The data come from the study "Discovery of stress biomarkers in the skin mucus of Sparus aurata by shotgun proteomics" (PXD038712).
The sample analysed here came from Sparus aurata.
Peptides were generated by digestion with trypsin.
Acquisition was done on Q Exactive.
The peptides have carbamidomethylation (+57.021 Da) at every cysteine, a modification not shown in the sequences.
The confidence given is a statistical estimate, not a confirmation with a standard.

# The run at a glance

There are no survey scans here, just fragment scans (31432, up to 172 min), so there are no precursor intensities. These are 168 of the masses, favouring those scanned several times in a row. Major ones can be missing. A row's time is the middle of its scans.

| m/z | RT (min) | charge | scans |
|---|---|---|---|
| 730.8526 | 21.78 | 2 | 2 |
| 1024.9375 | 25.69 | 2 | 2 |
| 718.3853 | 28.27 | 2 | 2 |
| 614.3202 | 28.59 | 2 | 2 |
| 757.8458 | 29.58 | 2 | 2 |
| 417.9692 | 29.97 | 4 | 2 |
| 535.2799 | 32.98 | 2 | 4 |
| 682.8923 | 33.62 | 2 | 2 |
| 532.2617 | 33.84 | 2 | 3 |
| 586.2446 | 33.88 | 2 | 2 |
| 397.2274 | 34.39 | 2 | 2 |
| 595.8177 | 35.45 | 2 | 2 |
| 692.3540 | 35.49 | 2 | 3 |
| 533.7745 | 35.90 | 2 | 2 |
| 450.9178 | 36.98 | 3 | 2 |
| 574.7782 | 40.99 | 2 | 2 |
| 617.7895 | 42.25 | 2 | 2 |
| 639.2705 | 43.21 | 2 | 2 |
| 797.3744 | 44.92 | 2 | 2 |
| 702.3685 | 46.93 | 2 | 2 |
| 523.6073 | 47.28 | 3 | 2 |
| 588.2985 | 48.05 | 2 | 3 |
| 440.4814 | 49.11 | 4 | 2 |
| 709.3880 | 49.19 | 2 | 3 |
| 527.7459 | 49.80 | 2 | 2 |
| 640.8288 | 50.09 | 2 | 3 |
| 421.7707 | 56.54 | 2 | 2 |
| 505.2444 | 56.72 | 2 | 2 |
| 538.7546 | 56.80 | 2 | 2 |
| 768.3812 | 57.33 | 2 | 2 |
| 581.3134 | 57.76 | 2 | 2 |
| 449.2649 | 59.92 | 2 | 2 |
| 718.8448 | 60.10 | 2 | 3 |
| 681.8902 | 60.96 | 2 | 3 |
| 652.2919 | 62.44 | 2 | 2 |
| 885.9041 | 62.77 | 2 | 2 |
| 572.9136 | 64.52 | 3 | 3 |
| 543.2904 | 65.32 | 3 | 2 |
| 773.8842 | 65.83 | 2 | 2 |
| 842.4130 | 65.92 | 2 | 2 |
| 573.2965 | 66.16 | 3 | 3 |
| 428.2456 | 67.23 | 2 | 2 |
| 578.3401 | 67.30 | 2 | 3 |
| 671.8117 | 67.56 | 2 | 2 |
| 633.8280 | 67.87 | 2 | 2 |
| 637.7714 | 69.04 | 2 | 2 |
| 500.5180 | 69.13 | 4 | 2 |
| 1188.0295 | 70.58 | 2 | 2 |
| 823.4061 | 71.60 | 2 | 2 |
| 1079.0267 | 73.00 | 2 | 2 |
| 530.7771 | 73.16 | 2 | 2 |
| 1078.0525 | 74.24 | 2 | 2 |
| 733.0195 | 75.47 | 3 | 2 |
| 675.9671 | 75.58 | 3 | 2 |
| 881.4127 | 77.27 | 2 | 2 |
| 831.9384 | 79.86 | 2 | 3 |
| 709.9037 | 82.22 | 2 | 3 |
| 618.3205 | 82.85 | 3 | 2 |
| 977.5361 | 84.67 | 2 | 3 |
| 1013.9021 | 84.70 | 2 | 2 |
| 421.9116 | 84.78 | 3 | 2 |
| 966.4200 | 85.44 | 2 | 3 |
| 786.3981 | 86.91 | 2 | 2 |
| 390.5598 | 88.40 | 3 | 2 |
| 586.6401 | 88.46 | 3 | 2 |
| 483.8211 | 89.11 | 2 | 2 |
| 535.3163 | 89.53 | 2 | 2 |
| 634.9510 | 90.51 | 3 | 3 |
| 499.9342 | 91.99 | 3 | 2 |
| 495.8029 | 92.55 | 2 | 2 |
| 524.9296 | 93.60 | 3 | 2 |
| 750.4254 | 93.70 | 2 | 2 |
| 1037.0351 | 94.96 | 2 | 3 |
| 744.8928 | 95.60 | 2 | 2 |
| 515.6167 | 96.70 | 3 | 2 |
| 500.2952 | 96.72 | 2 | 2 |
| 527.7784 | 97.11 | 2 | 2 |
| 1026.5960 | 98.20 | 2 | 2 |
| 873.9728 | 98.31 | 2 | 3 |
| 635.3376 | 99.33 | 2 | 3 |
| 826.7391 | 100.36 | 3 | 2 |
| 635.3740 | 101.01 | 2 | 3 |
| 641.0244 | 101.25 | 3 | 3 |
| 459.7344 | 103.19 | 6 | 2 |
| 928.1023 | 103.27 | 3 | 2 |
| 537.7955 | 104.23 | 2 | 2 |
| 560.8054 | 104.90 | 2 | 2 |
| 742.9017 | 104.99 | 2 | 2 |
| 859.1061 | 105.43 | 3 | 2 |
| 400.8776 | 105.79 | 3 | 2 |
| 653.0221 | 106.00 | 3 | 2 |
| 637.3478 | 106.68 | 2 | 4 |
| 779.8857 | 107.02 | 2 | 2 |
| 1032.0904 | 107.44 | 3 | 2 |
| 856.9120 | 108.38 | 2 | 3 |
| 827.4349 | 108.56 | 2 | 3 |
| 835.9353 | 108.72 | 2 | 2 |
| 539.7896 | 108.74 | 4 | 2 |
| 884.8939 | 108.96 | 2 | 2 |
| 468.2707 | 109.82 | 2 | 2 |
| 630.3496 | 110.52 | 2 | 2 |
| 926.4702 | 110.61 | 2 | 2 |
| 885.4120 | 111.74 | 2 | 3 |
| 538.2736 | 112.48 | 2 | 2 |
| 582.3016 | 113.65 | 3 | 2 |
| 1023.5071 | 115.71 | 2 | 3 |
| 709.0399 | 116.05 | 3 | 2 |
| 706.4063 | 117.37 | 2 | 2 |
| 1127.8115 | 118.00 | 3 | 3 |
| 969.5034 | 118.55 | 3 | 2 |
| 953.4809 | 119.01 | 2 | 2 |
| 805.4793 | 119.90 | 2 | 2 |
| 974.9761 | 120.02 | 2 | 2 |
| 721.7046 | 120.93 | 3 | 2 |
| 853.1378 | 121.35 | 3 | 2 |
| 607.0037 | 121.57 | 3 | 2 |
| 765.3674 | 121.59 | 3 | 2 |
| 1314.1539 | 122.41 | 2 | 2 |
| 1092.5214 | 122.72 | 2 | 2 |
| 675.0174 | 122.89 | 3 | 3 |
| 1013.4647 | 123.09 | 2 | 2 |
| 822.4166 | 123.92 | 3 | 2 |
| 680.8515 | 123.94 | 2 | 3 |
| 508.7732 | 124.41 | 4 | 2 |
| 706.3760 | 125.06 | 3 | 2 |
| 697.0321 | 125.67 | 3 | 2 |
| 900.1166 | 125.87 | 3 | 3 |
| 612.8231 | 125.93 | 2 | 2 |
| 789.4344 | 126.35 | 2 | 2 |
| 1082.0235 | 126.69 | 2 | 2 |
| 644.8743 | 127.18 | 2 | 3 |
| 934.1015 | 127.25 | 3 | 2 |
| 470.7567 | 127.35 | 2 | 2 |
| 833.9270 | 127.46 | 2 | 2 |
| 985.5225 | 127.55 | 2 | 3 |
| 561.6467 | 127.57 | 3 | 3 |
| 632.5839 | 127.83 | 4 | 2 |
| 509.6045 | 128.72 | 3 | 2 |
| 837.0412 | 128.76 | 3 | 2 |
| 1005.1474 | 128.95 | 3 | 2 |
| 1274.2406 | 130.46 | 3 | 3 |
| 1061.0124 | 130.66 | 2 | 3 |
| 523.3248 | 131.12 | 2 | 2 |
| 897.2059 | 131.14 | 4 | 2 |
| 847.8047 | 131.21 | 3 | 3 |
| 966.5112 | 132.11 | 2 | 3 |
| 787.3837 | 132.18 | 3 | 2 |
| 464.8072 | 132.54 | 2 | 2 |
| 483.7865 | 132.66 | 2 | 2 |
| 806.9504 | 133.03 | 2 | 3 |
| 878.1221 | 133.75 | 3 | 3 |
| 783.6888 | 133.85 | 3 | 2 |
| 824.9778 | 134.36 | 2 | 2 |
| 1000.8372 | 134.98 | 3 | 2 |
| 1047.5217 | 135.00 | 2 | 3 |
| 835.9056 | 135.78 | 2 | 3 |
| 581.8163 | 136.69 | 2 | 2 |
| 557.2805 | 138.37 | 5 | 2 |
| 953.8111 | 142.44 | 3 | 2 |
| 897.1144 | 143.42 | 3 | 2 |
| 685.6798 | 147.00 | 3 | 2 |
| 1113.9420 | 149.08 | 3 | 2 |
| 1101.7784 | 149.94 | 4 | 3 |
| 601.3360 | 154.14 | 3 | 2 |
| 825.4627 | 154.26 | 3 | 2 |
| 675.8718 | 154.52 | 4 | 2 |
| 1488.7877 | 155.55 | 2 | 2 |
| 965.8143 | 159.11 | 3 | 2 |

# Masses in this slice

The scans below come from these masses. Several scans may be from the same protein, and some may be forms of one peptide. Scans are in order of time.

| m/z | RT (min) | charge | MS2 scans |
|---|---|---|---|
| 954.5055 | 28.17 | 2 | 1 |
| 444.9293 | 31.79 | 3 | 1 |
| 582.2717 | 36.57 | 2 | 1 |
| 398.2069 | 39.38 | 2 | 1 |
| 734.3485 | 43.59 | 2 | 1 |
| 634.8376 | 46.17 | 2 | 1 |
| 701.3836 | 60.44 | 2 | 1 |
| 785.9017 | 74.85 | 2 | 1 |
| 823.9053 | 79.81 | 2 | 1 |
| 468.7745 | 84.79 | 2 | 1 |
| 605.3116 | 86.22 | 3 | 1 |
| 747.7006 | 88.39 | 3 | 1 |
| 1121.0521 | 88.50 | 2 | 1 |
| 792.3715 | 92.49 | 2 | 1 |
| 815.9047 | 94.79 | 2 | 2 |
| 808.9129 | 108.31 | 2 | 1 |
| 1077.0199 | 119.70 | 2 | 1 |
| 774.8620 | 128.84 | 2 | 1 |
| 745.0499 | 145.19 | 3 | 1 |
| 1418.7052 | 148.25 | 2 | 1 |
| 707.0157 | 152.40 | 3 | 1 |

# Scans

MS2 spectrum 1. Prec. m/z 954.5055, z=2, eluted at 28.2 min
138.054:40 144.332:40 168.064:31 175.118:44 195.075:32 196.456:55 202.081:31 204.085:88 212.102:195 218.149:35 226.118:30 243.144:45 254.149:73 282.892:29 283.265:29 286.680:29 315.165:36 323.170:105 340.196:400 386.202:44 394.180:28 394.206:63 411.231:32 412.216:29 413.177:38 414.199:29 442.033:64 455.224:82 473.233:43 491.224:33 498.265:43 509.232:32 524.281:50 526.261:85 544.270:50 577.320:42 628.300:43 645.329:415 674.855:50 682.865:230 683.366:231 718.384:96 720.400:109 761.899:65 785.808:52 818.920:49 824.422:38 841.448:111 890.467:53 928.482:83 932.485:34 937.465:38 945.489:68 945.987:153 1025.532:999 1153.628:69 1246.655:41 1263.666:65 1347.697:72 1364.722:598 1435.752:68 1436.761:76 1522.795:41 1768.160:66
Ion assignments:
175.118: y1+
645.329: y6+
841.448: y8+
928.482: y9+
1025.532: y10+
1153.628: y11+
577.320: y11++
1364.722: y13+
682.865: y13++
1435.752: y14+
718.384: y14++
1522.795: y15+
761.899: y15++
818.920: y16++
386.202: b4+
473.233: b5+
544.270: b6+
1263.666: b13+
628.300: y6-NH3+
824.422: y8-NH3+
1347.697: y13-NH3+
254.149: b3-H2O+
455.224: b5-H2O+
526.261: b6-H2O+
945.489: precursor-H2O++
945.987: precursor-NH3++
202.081: int. NS
212.102: int. PN
243.144: int. NK
315.165: int. SLN
340.196: int. PNK
411.231: int. APNK
412.216: int. VPTN
414.199: int. PTNT
524.281: int. PNKPS
683.366: y13++ M+1
1436.761: y14+ M+1
Likeliest peptide: ASLNSAPNKPSPVPTNTGR
Conf.: 0.90

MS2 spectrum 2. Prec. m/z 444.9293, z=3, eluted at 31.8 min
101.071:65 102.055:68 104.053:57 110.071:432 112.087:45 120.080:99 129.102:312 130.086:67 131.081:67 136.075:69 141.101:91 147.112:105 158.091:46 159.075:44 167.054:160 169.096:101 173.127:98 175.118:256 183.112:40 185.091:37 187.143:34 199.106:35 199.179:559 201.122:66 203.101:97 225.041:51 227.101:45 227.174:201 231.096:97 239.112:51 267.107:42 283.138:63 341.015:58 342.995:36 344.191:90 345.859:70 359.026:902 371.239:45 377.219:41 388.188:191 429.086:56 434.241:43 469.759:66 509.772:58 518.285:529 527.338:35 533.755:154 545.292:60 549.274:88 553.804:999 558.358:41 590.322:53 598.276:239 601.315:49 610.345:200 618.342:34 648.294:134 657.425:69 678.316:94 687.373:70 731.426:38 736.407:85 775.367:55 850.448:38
Ion assignments:
175.118: y1+
371.239: y3+
527.338: y4+
377.219: y6++
434.241: y7++
469.759: y8++
518.285: y9++
345.859: y9+++
553.804: y10++
610.345: y11++
227.174: b2+
158.091: y1-NH3+
736.407: y6-NH3+
850.448: y7-NH3+
509.772: y9-NH3++
545.292: y10-NH3++
199.179: a2+
283.138: int. PAN
102.055: E immonium
112.087: R-NH3 immonium
Likeliest peptide: IIAPANPERPVR
Conf.: 0.99

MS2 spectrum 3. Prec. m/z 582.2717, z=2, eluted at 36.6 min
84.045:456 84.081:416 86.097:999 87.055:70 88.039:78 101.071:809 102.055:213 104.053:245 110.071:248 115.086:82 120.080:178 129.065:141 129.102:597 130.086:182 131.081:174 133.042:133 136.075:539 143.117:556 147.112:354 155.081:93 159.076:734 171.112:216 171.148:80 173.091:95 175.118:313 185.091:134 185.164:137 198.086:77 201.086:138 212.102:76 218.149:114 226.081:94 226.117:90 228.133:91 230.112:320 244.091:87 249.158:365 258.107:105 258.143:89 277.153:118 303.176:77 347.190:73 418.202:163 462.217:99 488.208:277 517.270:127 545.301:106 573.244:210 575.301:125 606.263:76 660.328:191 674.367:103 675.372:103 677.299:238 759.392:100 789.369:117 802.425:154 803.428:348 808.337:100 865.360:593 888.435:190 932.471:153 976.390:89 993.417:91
Ion assignments:
175.118: y1+
418.202: y3+
517.270: y4+
677.299: y5+
808.337: y6+
865.360: y7+
993.417: y8+
171.112: b2+
976.390: y8-NH3+
488.208: y8-H2O++
143.117: a2+
84.045: E-H2O immonium
86.097: L/I immonium
87.055: N immonium
101.071: Q immonium
102.055: E immonium
104.053: M immonium
133.042: C(cam) immonium
Likeliest peptide: GLQGMCVNER
Conf.: 0.90

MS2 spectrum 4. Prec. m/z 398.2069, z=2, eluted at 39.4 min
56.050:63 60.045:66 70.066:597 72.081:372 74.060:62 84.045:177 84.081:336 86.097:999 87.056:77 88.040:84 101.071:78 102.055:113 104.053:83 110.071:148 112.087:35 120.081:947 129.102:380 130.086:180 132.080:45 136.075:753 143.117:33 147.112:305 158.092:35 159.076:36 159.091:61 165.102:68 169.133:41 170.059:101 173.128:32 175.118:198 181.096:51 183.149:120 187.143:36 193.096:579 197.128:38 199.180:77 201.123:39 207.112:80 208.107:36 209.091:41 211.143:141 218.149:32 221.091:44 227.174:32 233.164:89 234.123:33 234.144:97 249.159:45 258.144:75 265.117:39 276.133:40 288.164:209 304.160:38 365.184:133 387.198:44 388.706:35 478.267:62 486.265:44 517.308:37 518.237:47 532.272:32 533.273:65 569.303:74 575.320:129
Ion assignments:
147.112: y1+
234.144: y2+
365.184: y3+
478.267: y4+
575.320: y5+
288.164: y5++
221.091: b2+
129.102: y1-H2O+
130.086: y1-NH3+
193.096: a2+
183.149: int. PL-CO
211.143: int. PL
60.045: S immonium
70.066: P immonium
84.081: K-NH3 immonium
86.097: L/I immonium
104.053: M immonium
136.075: Y immonium
Likeliest peptide: GYPLMSK
Conf.: 0.75
Alternatives: none of these, 0.25

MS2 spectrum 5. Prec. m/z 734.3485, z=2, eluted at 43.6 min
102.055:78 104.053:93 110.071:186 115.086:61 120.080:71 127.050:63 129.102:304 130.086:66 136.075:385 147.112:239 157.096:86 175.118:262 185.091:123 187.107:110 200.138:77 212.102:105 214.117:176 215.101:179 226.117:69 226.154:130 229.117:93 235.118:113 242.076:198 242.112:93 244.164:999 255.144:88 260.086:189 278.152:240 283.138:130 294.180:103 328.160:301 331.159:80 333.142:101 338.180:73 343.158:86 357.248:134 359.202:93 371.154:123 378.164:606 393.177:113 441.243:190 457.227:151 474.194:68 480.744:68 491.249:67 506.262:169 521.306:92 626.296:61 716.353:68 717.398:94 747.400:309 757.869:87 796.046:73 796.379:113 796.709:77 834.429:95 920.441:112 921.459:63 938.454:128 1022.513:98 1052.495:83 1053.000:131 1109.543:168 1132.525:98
Ion assignments:
147.112: y1+
747.400: y7+
834.429: y8+
921.459: y9+
1022.513: y10+
1109.543: y11+
260.086: b3+
129.102: y1-H2O+
130.086: y1-NH3+
127.050: b2-H2O+
242.076: b3-H2O+
120.080: F immonium
Likeliest peptide: GSDVSTSSPPFSATK
Conf.: 0.99

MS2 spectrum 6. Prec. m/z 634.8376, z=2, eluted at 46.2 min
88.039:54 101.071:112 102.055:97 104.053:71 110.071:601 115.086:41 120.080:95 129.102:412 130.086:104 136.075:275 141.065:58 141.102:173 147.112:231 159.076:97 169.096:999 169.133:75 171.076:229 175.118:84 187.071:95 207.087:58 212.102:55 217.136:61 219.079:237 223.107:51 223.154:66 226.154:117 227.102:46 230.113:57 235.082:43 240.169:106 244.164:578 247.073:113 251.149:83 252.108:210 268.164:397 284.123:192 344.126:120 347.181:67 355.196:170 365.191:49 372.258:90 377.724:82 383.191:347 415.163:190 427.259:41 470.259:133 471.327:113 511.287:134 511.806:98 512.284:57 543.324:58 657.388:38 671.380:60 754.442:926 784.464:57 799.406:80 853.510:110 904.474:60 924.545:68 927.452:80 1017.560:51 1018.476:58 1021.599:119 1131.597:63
Ion assignments:
147.112: y1+
244.164: y2+
470.259: y4+
904.474: y8+
1017.560: y9+
1131.597: y10+
252.108: b2+
365.191: b3+
799.406: b7+
129.102: y1-H2O+
130.086: y1-NH3+
226.154: y2-H2O+
355.196: y3-H2O+
235.082: b2-NH3+
347.181: b3-H2O+
102.055: E immonium
110.071: H immonium
136.075: Y immonium
Likeliest peptide: HNIASLYPEPK
Conf.: 0.95
Apparently also in the isolation window: DMPAVPADVKPK (2+), giving b2+ 247.073, b3+ 344.126, y3+ 372.258, b4+ 415.163, y4+ 471.327, y6+ 657.388, y7+ 754.442, y8+ 853.510, y9+ 924.545, y10+ 1021.599

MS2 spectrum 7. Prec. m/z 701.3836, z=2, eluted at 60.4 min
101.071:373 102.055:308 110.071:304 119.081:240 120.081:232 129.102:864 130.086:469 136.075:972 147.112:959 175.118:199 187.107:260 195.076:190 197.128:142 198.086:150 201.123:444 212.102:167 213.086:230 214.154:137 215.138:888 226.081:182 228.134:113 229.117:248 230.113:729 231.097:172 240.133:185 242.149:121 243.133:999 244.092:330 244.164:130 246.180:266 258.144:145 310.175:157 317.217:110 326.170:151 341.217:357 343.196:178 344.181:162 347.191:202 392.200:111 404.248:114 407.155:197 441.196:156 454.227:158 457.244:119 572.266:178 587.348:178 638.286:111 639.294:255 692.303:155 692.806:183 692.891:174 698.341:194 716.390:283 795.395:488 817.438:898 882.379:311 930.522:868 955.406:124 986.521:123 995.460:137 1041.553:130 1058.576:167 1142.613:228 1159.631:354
Ion assignments:
147.112: y1+
246.180: y2+
587.348: y5+
716.390: y6+
817.438: y7+
930.522: y8+
1058.576: y9+
1159.631: y10+
243.133: b2+
344.181: b3+
129.102: y1-H2O+
130.086: y1-NH3+
1041.553: y9-NH3+
326.170: b3-H2O+
454.227: b4-H2O+
215.138: a2+
343.196: int. TQL
101.071: Q immonium
102.055: E immonium
Likeliest peptide: LETQLTENNIVK
Conf.: 0.99

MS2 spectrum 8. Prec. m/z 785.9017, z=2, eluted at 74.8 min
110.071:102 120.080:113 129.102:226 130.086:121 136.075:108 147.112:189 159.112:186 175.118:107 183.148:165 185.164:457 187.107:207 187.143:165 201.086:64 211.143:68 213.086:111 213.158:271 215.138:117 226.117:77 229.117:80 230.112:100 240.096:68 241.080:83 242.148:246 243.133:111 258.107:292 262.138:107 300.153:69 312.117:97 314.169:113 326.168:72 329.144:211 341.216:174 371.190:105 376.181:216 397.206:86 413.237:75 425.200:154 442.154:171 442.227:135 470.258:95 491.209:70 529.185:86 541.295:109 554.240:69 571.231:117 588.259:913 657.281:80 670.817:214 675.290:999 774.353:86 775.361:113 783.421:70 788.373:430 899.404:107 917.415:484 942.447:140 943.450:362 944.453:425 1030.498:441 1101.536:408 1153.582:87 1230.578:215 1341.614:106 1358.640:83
Ion assignments:
147.112: y1+
262.138: y2+
376.181: y3+
491.209: y4+
588.259: y5+
675.290: y6+
788.373: y7+
917.415: y8+
1030.498: y9+
1101.536: y10+
1230.578: y11+
1358.640: y12+
213.158: b2+
341.216: b3+
470.258: b4+
541.295: b5+
783.421: b7+
129.102: y1-H2O+
130.086: y1-NH3+
571.231: y5-NH3+
657.281: y6-H2O+
899.404: y8-H2O+
1341.614: y12-NH3+
670.817: y12-H2O++
185.164: a2+
201.086: int. EA
213.086: int. PD
215.138: int. LE-CO
230.112: int. QE-CO
240.096: int. QE-H2O
242.148: int. LQ
243.133: int. LE
258.107: int. QE
314.169: int. EAL
329.144: int. QEA
371.190: int. LQE
442.154: int. PDND
442.227: int. LQEA
Likeliest peptide: VLQEALEISPDNDK
Conf.: 0.99

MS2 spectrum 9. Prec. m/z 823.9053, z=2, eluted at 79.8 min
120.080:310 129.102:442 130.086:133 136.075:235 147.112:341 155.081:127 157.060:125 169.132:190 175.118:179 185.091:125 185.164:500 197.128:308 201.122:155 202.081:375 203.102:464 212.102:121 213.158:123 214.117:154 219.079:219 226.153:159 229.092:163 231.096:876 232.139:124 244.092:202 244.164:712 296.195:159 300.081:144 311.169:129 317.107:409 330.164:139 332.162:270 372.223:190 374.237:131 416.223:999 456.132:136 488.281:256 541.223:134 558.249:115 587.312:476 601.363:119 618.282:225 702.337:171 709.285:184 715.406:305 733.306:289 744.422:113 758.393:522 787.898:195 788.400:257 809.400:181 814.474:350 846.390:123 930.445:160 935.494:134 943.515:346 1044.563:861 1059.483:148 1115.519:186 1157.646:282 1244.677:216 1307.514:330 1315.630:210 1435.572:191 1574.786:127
Ion assignments:
175.118: y1+
232.139: y2+
758.393: y7+
1115.519: y10+
1315.630: y12+
219.079: b2+
332.162: b3+
155.081: b2-CH4SO+
Likeliest peptide: M[+15.9949]AISINQDPMGIQGR
Conf.: 0.90

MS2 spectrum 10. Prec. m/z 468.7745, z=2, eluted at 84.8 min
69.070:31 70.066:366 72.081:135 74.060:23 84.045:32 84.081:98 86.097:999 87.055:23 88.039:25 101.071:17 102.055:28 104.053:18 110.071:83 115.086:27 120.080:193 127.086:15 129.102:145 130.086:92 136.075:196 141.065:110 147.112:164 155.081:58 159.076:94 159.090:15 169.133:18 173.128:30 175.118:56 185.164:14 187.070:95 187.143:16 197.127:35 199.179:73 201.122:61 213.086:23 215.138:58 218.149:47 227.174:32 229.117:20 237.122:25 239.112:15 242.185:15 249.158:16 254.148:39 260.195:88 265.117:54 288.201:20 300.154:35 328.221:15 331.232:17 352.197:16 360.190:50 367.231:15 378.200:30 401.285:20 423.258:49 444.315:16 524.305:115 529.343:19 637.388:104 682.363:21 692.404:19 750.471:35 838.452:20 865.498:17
Ion assignments:
147.112: y1+
260.195: y2+
423.258: y3+
524.305: y4+
637.388: y5+
750.471: y6+
865.498: y7+
187.070: b2+
300.154: b3+
129.102: y1-H2O+
130.086: y1-NH3+
242.185: y2-H2O+
159.076: a2+
187.143: int. IT-CO
197.127: int. IT-H2O
199.179: int. II-CO
201.122: int. DI-CO
215.138: int. IT
227.174: int. II
229.117: int. DI
237.122: int. TY-CO
265.117: int. TY
328.221: int. IIT
360.190: int. ITY-H2O
378.200: int. ITY
74.060: T immonium
84.081: K-NH3 immonium
86.097: L/I immonium
88.039: D immonium
136.075: Y immonium
Likeliest peptide: ADIITYLK
Conf.: 0.99

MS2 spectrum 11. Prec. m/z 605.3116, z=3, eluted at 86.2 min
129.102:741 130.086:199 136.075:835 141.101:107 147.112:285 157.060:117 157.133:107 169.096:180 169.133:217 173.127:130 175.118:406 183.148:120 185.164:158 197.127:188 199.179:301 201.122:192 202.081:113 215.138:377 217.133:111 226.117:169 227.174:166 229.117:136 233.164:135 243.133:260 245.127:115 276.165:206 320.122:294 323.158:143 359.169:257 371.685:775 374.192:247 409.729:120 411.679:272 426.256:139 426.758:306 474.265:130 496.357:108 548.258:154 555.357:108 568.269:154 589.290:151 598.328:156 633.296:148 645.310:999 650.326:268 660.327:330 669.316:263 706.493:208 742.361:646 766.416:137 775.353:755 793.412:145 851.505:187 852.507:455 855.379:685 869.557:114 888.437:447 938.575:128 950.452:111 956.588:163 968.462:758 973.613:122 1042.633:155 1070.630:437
Ion assignments:
175.118: y1+
276.165: y2+
568.269: y4+
669.316: y5+
855.379: y7+
968.462: y8+
650.326: b5+
374.192: b6++
950.452: y8-H2O+
633.296: b5-NH3+
359.169: int. PFN
136.075: Y immonium
Likeliest peptide: YKPFNPVLGETYETR
Conf.: 0.99

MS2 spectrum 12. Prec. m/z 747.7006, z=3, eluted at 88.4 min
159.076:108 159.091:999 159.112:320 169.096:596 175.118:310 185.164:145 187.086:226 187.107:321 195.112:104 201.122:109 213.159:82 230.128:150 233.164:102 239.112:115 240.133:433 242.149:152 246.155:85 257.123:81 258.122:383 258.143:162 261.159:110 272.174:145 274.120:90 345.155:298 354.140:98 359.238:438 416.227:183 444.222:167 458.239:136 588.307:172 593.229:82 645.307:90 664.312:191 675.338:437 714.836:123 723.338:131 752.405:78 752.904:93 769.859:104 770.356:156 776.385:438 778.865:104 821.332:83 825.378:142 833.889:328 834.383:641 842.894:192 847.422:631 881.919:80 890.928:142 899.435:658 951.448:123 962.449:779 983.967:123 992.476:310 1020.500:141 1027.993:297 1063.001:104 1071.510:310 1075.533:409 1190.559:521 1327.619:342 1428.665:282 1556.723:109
Ion assignments:
175.118: y1+
246.155: y2+
359.238: y3+
588.307: y5+
675.338: y6+
776.385: y7+
847.422: y8+
962.449: y9+
1075.533: y10+
1190.559: y11+
1327.619: y12+
664.312: y12++
1428.665: y13+
714.836: y13++
1556.723: y14+
778.865: y14++
842.894: y15++
899.435: y16++
992.476: y17++
1027.993: y18++
1071.510: y19++
187.107: b2+
258.143: b3+
444.222: b4+
769.859: y14-H2O++
770.356: y14-NH3++
833.889: y15-H2O++
834.383: y15-NH3++
890.928: y16-NH3++
983.967: y17-NH3++
1063.001: y19-NH3++
169.096: b2-H2O+
240.133: b3-H2O+
159.112: a2+
416.227: a4+
159.076: int. SA
230.128: int. AW-CO
239.112: int. TH
242.149: int. LQ
257.123: int. QQ
258.122: int. AW
345.155: int. SAW
354.140: int. THD
458.239: int. SAWL
159.091: W immonium
Likeliest peptide: VSAWLQQTHDIDATSNDLAR
Conf.: 0.99

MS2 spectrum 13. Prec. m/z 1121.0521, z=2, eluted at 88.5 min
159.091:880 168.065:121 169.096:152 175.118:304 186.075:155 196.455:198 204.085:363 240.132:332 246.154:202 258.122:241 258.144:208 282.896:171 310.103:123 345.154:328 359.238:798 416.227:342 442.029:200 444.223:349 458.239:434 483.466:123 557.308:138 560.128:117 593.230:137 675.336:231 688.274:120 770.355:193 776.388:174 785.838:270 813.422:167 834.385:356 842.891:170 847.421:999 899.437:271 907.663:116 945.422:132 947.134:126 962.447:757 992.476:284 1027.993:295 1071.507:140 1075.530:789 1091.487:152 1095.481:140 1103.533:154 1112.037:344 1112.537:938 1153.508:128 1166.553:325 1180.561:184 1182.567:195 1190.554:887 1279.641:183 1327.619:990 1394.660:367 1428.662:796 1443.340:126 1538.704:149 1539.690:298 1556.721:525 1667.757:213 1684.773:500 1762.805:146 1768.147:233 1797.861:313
Same neutral mass as scan 12, in a different charge state and at about the same time. Shared peaks include that scan's y12+, y13+, y14+, y15++, y16++, y17++, y18++ and y19++.
Ion assignments:
175.118: y1+
246.154: y2+
359.238: y3+
675.336: y6+
776.388: y7+
847.421: y8+
962.447: y9+
1075.530: y10+
1190.554: y11+
1327.619: y12+
1428.662: y13+
1556.721: y14+
1684.773: y15+
842.891: y15++
1797.861: y16+
899.437: y16++
992.476: y17++
1027.993: y18++
1071.507: y19++
258.144: b3+
444.223: b4+
557.308: b5+
813.422: b7+
1166.553: b10+
1279.641: b11+
1394.660: b12+
945.422: y9-NH3+
1538.704: y14-H2O+
1539.690: y14-NH3+
770.355: y14-NH3++
1667.757: y15-NH3+
834.385: y15-NH3++
169.096: b2-H2O+
240.132: b3-H2O+
416.227: a4+
1112.037: precursor-H2O++
1112.537: precursor-NH3++
258.122: int. AW
345.154: int. SAW
458.239: int. SAWL
159.091: W immonium
Likeliest peptide: VSAWLQQTHDIDATSNDLAR
Conf.: 0.99

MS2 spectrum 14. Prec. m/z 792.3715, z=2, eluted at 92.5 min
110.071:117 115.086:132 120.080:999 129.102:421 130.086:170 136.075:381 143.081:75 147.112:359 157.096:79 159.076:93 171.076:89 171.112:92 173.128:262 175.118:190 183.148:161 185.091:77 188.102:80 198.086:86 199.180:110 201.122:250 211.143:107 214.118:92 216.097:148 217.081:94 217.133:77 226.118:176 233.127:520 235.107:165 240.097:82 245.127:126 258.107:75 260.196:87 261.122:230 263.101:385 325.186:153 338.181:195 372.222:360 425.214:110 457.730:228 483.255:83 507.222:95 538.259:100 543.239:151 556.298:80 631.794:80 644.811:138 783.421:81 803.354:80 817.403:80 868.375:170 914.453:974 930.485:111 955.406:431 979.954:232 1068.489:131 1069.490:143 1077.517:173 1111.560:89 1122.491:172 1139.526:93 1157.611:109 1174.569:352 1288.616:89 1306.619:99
Ion assignments:
147.112: y1+
372.222: y3+
817.403: y7+
914.453: y8+
457.730: y8++
1077.517: y9+
1174.569: y10+
263.101: b2+
507.222: b4+
955.406: b8+
129.102: y1-H2O+
130.086: y1-NH3+
483.255: y4-NH3+
235.107: a2+
157.096: int. PS-CO
185.091: int. PS
217.133: int. FP-CO
226.118: int. QP
233.127: int. PY-CO
240.097: int. EQ-H2O
245.127: int. FP
258.107: int. EQ
261.122: int. PY
543.239: int. PSTEQ
120.080: F immonium
136.075: Y immonium
Likeliest peptide: FDFPYPSTEQPQK
Conf.: 0.99

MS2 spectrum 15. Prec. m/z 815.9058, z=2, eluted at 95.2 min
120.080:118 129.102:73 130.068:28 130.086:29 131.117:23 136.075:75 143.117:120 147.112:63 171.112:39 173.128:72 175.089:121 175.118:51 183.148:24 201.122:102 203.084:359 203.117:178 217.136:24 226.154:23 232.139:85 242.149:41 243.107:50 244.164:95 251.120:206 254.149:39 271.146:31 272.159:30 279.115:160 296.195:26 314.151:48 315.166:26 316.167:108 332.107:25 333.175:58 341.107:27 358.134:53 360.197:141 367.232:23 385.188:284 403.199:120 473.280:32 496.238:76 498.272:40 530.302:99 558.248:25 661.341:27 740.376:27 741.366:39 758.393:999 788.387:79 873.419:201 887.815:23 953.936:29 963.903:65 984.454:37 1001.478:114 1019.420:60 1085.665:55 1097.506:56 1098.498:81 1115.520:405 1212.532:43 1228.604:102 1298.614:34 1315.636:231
Against scan 9, the neutral mass is about 16.00 Da lighter. Recurring here: scan 9's y1+, y2+, y10+ and y12+. Shifted by that mass: that scan's b2+ to 203.084, b3+ to 316.167.
Ion assignments:
175.118: y1+
232.139: y2+
360.197: y3+
473.280: y4+
530.302: y5+
661.341: y6+
1001.478: y9+
1115.520: y10+
1228.604: y11+
1315.636: y12+
203.084: b2+
316.167: b3+
403.199: b4+
984.454: y9-NH3+
1097.506: y10-H2O+
1098.498: y10-NH3+
1298.614: y12-NH3+
385.188: b4-H2O+
498.272: b5-H2O+
740.376: b7-H2O+
175.089: a2+
143.117: int. GI-CO
171.112: int. GI
173.128: int. IS-CO
201.122: int. IS
242.149: int. IQ
243.107: int. NQ
254.149: int. AIS-H2O
272.159: int. AIS
315.166: int. SIN
358.134: int. NQD
Likeliest peptide: MAISINQDPMGIQGR
Conf.: 0.99

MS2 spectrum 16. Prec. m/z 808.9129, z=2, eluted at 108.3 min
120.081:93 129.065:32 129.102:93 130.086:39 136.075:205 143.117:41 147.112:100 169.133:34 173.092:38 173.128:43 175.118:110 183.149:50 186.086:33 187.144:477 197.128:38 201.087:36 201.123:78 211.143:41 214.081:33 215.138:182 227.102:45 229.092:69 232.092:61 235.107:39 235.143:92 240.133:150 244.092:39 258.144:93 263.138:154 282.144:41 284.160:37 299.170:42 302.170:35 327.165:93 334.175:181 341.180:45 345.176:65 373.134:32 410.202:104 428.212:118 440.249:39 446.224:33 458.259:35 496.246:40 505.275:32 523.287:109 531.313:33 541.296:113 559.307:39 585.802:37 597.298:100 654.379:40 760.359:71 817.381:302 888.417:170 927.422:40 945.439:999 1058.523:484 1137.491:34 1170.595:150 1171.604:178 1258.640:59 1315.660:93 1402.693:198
Ion assignments:
175.118: y1+
496.246: y4+
597.298: y5+
760.359: y6+
817.381: y7+
888.417: y8+
945.439: y9+
1058.523: y10+
1171.604: y11+
1258.640: y12+
1315.660: y13+
1402.693: y14+
215.138: b2+
302.170: b3+
446.224: b5+
559.307: b6+
927.422: y9-H2O+
197.128: b2-H2O+
284.160: b3-H2O+
341.180: b4-H2O+
428.212: b5-H2O+
541.296: b6-H2O+
654.379: b7-H2O+
187.144: a2+
531.313: a6+
129.065: int. GA
173.128: int. LS-CO
186.086: int. GAG
201.123: int. LS
214.081: int. SGS-H2O
232.092: int. SGS
235.107: int. SF
240.133: int. LSG-H2O
258.144: int. LSG
299.170: int. LGAG
345.176: int. LSGS
120.081: F immonium
136.075: Y immonium
Likeliest peptide: TLSGSLLGAGYTSSFR
Conf.: 0.90

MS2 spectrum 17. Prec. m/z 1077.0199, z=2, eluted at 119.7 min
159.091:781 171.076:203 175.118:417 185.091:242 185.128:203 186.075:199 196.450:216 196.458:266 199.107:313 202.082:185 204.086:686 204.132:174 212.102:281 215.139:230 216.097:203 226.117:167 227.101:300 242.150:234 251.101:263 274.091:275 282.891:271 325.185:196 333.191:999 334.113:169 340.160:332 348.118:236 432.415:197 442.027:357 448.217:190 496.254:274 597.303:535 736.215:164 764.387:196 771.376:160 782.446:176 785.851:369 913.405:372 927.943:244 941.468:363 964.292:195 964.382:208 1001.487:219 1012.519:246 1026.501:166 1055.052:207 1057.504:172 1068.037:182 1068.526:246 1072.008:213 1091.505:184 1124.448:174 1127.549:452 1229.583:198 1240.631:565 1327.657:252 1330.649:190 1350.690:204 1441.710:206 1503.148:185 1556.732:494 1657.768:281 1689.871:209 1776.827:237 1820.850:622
Ion assignments:
333.191: y2+
496.254: y3+
597.303: y4+
913.405: y7+
185.128: b2+
941.468: b9+
1127.549: b10+
1240.631: b11+
1327.657: b12+
1441.710: b13+
1556.732: b14+
1657.768: b15+
1820.850: b16+
159.091: W immonium
Likeliest peptide: ALDEAGREVWLSNDTYWK
Conf.: 0.99

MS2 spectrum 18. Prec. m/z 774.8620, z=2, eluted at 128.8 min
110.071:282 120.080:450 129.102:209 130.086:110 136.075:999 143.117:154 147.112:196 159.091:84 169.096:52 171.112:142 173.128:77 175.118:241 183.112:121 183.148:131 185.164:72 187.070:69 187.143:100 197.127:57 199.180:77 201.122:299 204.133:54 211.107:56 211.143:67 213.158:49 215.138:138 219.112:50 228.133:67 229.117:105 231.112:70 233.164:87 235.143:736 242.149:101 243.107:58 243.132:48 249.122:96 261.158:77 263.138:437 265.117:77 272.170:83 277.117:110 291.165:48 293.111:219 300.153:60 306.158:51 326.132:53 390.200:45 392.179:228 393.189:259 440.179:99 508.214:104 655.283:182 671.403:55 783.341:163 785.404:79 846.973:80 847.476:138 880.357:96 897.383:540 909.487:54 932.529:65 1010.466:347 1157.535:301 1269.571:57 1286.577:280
Ion assignments:
175.118: y1+
306.158: y2+
393.189: y3+
508.214: y4+
655.283: y5+
783.341: y6+
897.383: y7+
1010.466: y8+
1157.535: y9+
1286.577: y10+
263.138: b2+
392.179: b3+
880.357: y7-NH3+
235.143: a2+
228.133: int. LN
233.164: int. FL-CO
243.107: int. NQ
249.122: int. EF-CO
261.158: int. FL
265.117: int. YE-CO
277.117: int. EF
293.111: int. YE
390.200: int. EFL
440.179: int. YEF
120.080: F immonium
136.075: Y immonium
Likeliest peptide: VYEFLNQFDSMR
Conf.: 0.99

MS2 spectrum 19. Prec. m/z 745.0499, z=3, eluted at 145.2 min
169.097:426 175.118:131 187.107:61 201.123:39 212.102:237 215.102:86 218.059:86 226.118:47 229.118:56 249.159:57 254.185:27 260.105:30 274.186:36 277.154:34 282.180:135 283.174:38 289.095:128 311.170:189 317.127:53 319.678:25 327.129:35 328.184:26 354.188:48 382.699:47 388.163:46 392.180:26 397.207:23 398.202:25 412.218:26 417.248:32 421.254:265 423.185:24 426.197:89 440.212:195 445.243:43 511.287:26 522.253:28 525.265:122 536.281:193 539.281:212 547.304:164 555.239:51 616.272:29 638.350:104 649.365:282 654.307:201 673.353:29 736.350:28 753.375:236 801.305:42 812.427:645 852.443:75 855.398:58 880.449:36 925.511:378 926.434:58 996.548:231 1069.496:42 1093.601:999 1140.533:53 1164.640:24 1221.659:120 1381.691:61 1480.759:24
Ion assignments:
175.118: y1+
274.186: y2+
421.254: y3+
536.281: y4+
649.365: y5+
812.427: y6+
925.511: y7+
996.548: y8+
1093.601: y9+
547.304: y9++
1164.640: y10+
1221.659: y11+
1381.691: y12+
1480.759: y13+
215.102: b2+
426.197: b4+
525.265: b5+
654.307: b6+
753.375: b7+
852.443: b8+
1069.496: b10+
1140.533: b11+
398.202: y6-NH3++
736.350: b7-NH3+
187.107: a2+
169.097: int. AP
201.123: int. VE-CO
212.102: int. PN
218.059: int. CG
226.118: int. GAP
229.118: int. VE
249.159: int. IY-CO
260.105: int. VC
277.154: int. IY
282.180: int. PAI
289.095: int. CGA
311.170: int. PNV
317.127: int. VCG
327.129: int. DPN
328.184: int. VEV
388.163: int. VCGA
392.180: int. YLD
440.212: int. PNVE
445.243: int. PAIY
539.281: int. PNVEV
638.350: int. PNVEVV
673.353: int. PAIYLD
Likeliest peptide: VDPNVEVVCGAPAIYLDFVR
Conf.: 0.99

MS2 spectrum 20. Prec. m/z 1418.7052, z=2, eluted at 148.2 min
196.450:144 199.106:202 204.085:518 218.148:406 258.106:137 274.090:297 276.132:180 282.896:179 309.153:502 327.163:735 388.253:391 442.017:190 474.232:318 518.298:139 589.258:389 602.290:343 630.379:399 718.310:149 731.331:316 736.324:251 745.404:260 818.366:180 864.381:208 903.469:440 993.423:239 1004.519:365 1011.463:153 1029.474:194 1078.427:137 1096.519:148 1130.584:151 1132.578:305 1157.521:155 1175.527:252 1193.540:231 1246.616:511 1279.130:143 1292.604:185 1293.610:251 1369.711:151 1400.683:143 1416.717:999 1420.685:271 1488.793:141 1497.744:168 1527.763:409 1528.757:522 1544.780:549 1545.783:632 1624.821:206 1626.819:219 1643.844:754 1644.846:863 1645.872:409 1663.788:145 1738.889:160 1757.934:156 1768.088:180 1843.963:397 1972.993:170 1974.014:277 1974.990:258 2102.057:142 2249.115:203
Ion assignments:
218.148: y2+
388.253: y4+
630.379: y6+
745.404: y7+
903.469: y9+
1004.519: y10+
1132.578: y11+
1246.616: y12+
1416.717: y14+
1544.780: y15+
1643.844: y16+
1843.963: y18+
1972.993: y19+
589.258: b5+
736.324: b6+
864.381: b7+
993.423: b8+
1193.540: b10+
1292.604: b11+
1527.763: y15-NH3+
1626.819: y16-NH3+
1279.130: y24-NH3++
718.310: b6-H2O+
1175.527: b10-H2O+
199.106: int. PT
258.106: int. QE
276.132: int. QF
309.153: int. PTQ-H2O
327.163: int. PTQ
474.232: int. PTQF
602.290: int. PTQFQ
731.331: int. PTQFQE
1293.610: b11+ M+1
1528.757: y15-NH3+ M+1
1545.783: y15+ M+1
1644.846: y16+ M+1
Likeliest peptide: FDPTQFQESIVQGLNQTGTDLEAVAK
Conf.: 0.99

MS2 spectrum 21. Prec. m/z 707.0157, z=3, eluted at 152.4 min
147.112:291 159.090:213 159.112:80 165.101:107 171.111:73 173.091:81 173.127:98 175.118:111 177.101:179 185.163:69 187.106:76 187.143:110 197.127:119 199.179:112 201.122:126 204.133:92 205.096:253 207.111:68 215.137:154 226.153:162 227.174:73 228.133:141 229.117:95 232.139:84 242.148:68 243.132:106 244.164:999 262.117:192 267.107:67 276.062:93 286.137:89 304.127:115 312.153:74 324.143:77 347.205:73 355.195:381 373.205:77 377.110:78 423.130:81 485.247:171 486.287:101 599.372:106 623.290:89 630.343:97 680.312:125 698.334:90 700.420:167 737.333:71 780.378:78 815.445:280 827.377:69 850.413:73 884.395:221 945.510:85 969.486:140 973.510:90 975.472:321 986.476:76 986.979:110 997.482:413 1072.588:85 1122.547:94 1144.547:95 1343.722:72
Ion assignments:
147.112: y1+
244.164: y2+
373.205: y3+
187.106: y3++
486.287: y4+
599.372: y5+
700.420: y6+
815.445: y7+
975.472: y8+
1122.547: y9+
986.476: y17++
205.096: b2+
262.117: b3+
698.334: b6+
827.377: b7+
884.395: b8+
997.482: b9+
1144.547: b10+
226.153: y2-H2O+
355.195: y3-H2O+
177.101: a2+
969.486: a9+
171.111: int. GL
187.143: int. TL-CO
197.127: int. TL-H2O
199.179: int. LL-CO
215.137: int. TL
227.174: int. LL
228.133: int. GGL
243.132: int. LE
267.107: int. HE
276.062: int. CD
324.143: int. WH
377.110: int. CDT
423.130: int. FCD
159.090: W immonium
986.979: y17++ M+1
Likeliest peptide: FGGLWHEGIFCDTLLEPK
Conf.: 0.99

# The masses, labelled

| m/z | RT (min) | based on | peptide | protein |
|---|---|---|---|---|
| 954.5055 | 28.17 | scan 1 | ASLNSAPNKPSPVPTNTGR | Oxysterol-binding protein (A0A671TYZ2) |
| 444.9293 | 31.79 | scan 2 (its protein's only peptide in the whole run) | IIAPANPERPVR | ABI2 (rests on one peptide) |
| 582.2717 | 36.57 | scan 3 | GLQGMCVNER | FKBP10 |
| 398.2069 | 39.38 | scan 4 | GYPLMSK (uncertain) | NAGA, if the peptide is right |
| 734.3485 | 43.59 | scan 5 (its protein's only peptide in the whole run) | GSDVSTSSPPFSATK | TBC1D5 (rests on one peptide) |
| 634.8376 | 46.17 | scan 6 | HNIASLYPEPK | ME3 |
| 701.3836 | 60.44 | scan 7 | LETQLTENNIVK | PFDN6 |
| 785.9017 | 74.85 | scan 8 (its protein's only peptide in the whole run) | VLQEALEISPDNDK | si:ch211-114c17.1 (rests on one peptide) |
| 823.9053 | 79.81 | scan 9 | M[+15.9949]AISINQDPMGIQGR | NAGA |
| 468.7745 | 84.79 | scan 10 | ADIITYLK | Cytochrome c iso-1/iso-2-like (A0A671XYI9) |
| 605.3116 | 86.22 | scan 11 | YKPFNPVLGETYETR | Oxysterol-binding protein (A0A671TYZ2) |
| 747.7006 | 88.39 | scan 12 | VSAWLQQTHDIDATSNDLAR | Oxysterol-binding protein (A0A671TYZ2) |
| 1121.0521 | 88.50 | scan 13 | VSAWLQQTHDIDATSNDLAR | Oxysterol-binding protein (A0A671TYZ2) |
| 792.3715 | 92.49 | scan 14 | FDFPYPSTEQPQK | CC2D1B |
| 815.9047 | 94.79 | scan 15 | MAISINQDPMGIQGR | NAGA |
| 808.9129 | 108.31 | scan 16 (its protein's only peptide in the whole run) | TLSGSLLGAGYTSSFR | UPAR/Ly6 domain-containing protein (A0A671WYM5) (rests on one peptide) |
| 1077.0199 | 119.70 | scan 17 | ALDEAGREVWLSNDTYWK | Oxysterol-binding protein (A0A671TYZ2) |
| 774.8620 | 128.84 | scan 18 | VYEFLNQFDSMR | PSMD3 |
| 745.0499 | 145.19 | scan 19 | VDPNVEVVCGAPAIYLDFVR | TPI1 |
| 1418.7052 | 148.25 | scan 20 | FDPTQFQESIVQGLNQTGTDLEAVAK | BZW1 |
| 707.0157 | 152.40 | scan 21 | FGGLWHEGIFCDTLLEPK | Oxysterol-binding protein (A0A671TYZ2) |

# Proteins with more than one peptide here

- Scans 1, 11, 12, 13, 17 and 21: 5 peptides of Oxysterol-binding protein (LOC115575913, A0A671TYZ2). These scans cover residues 248-267, 497-515, 605-619, 755-772 and 863-880 of its 896 residues.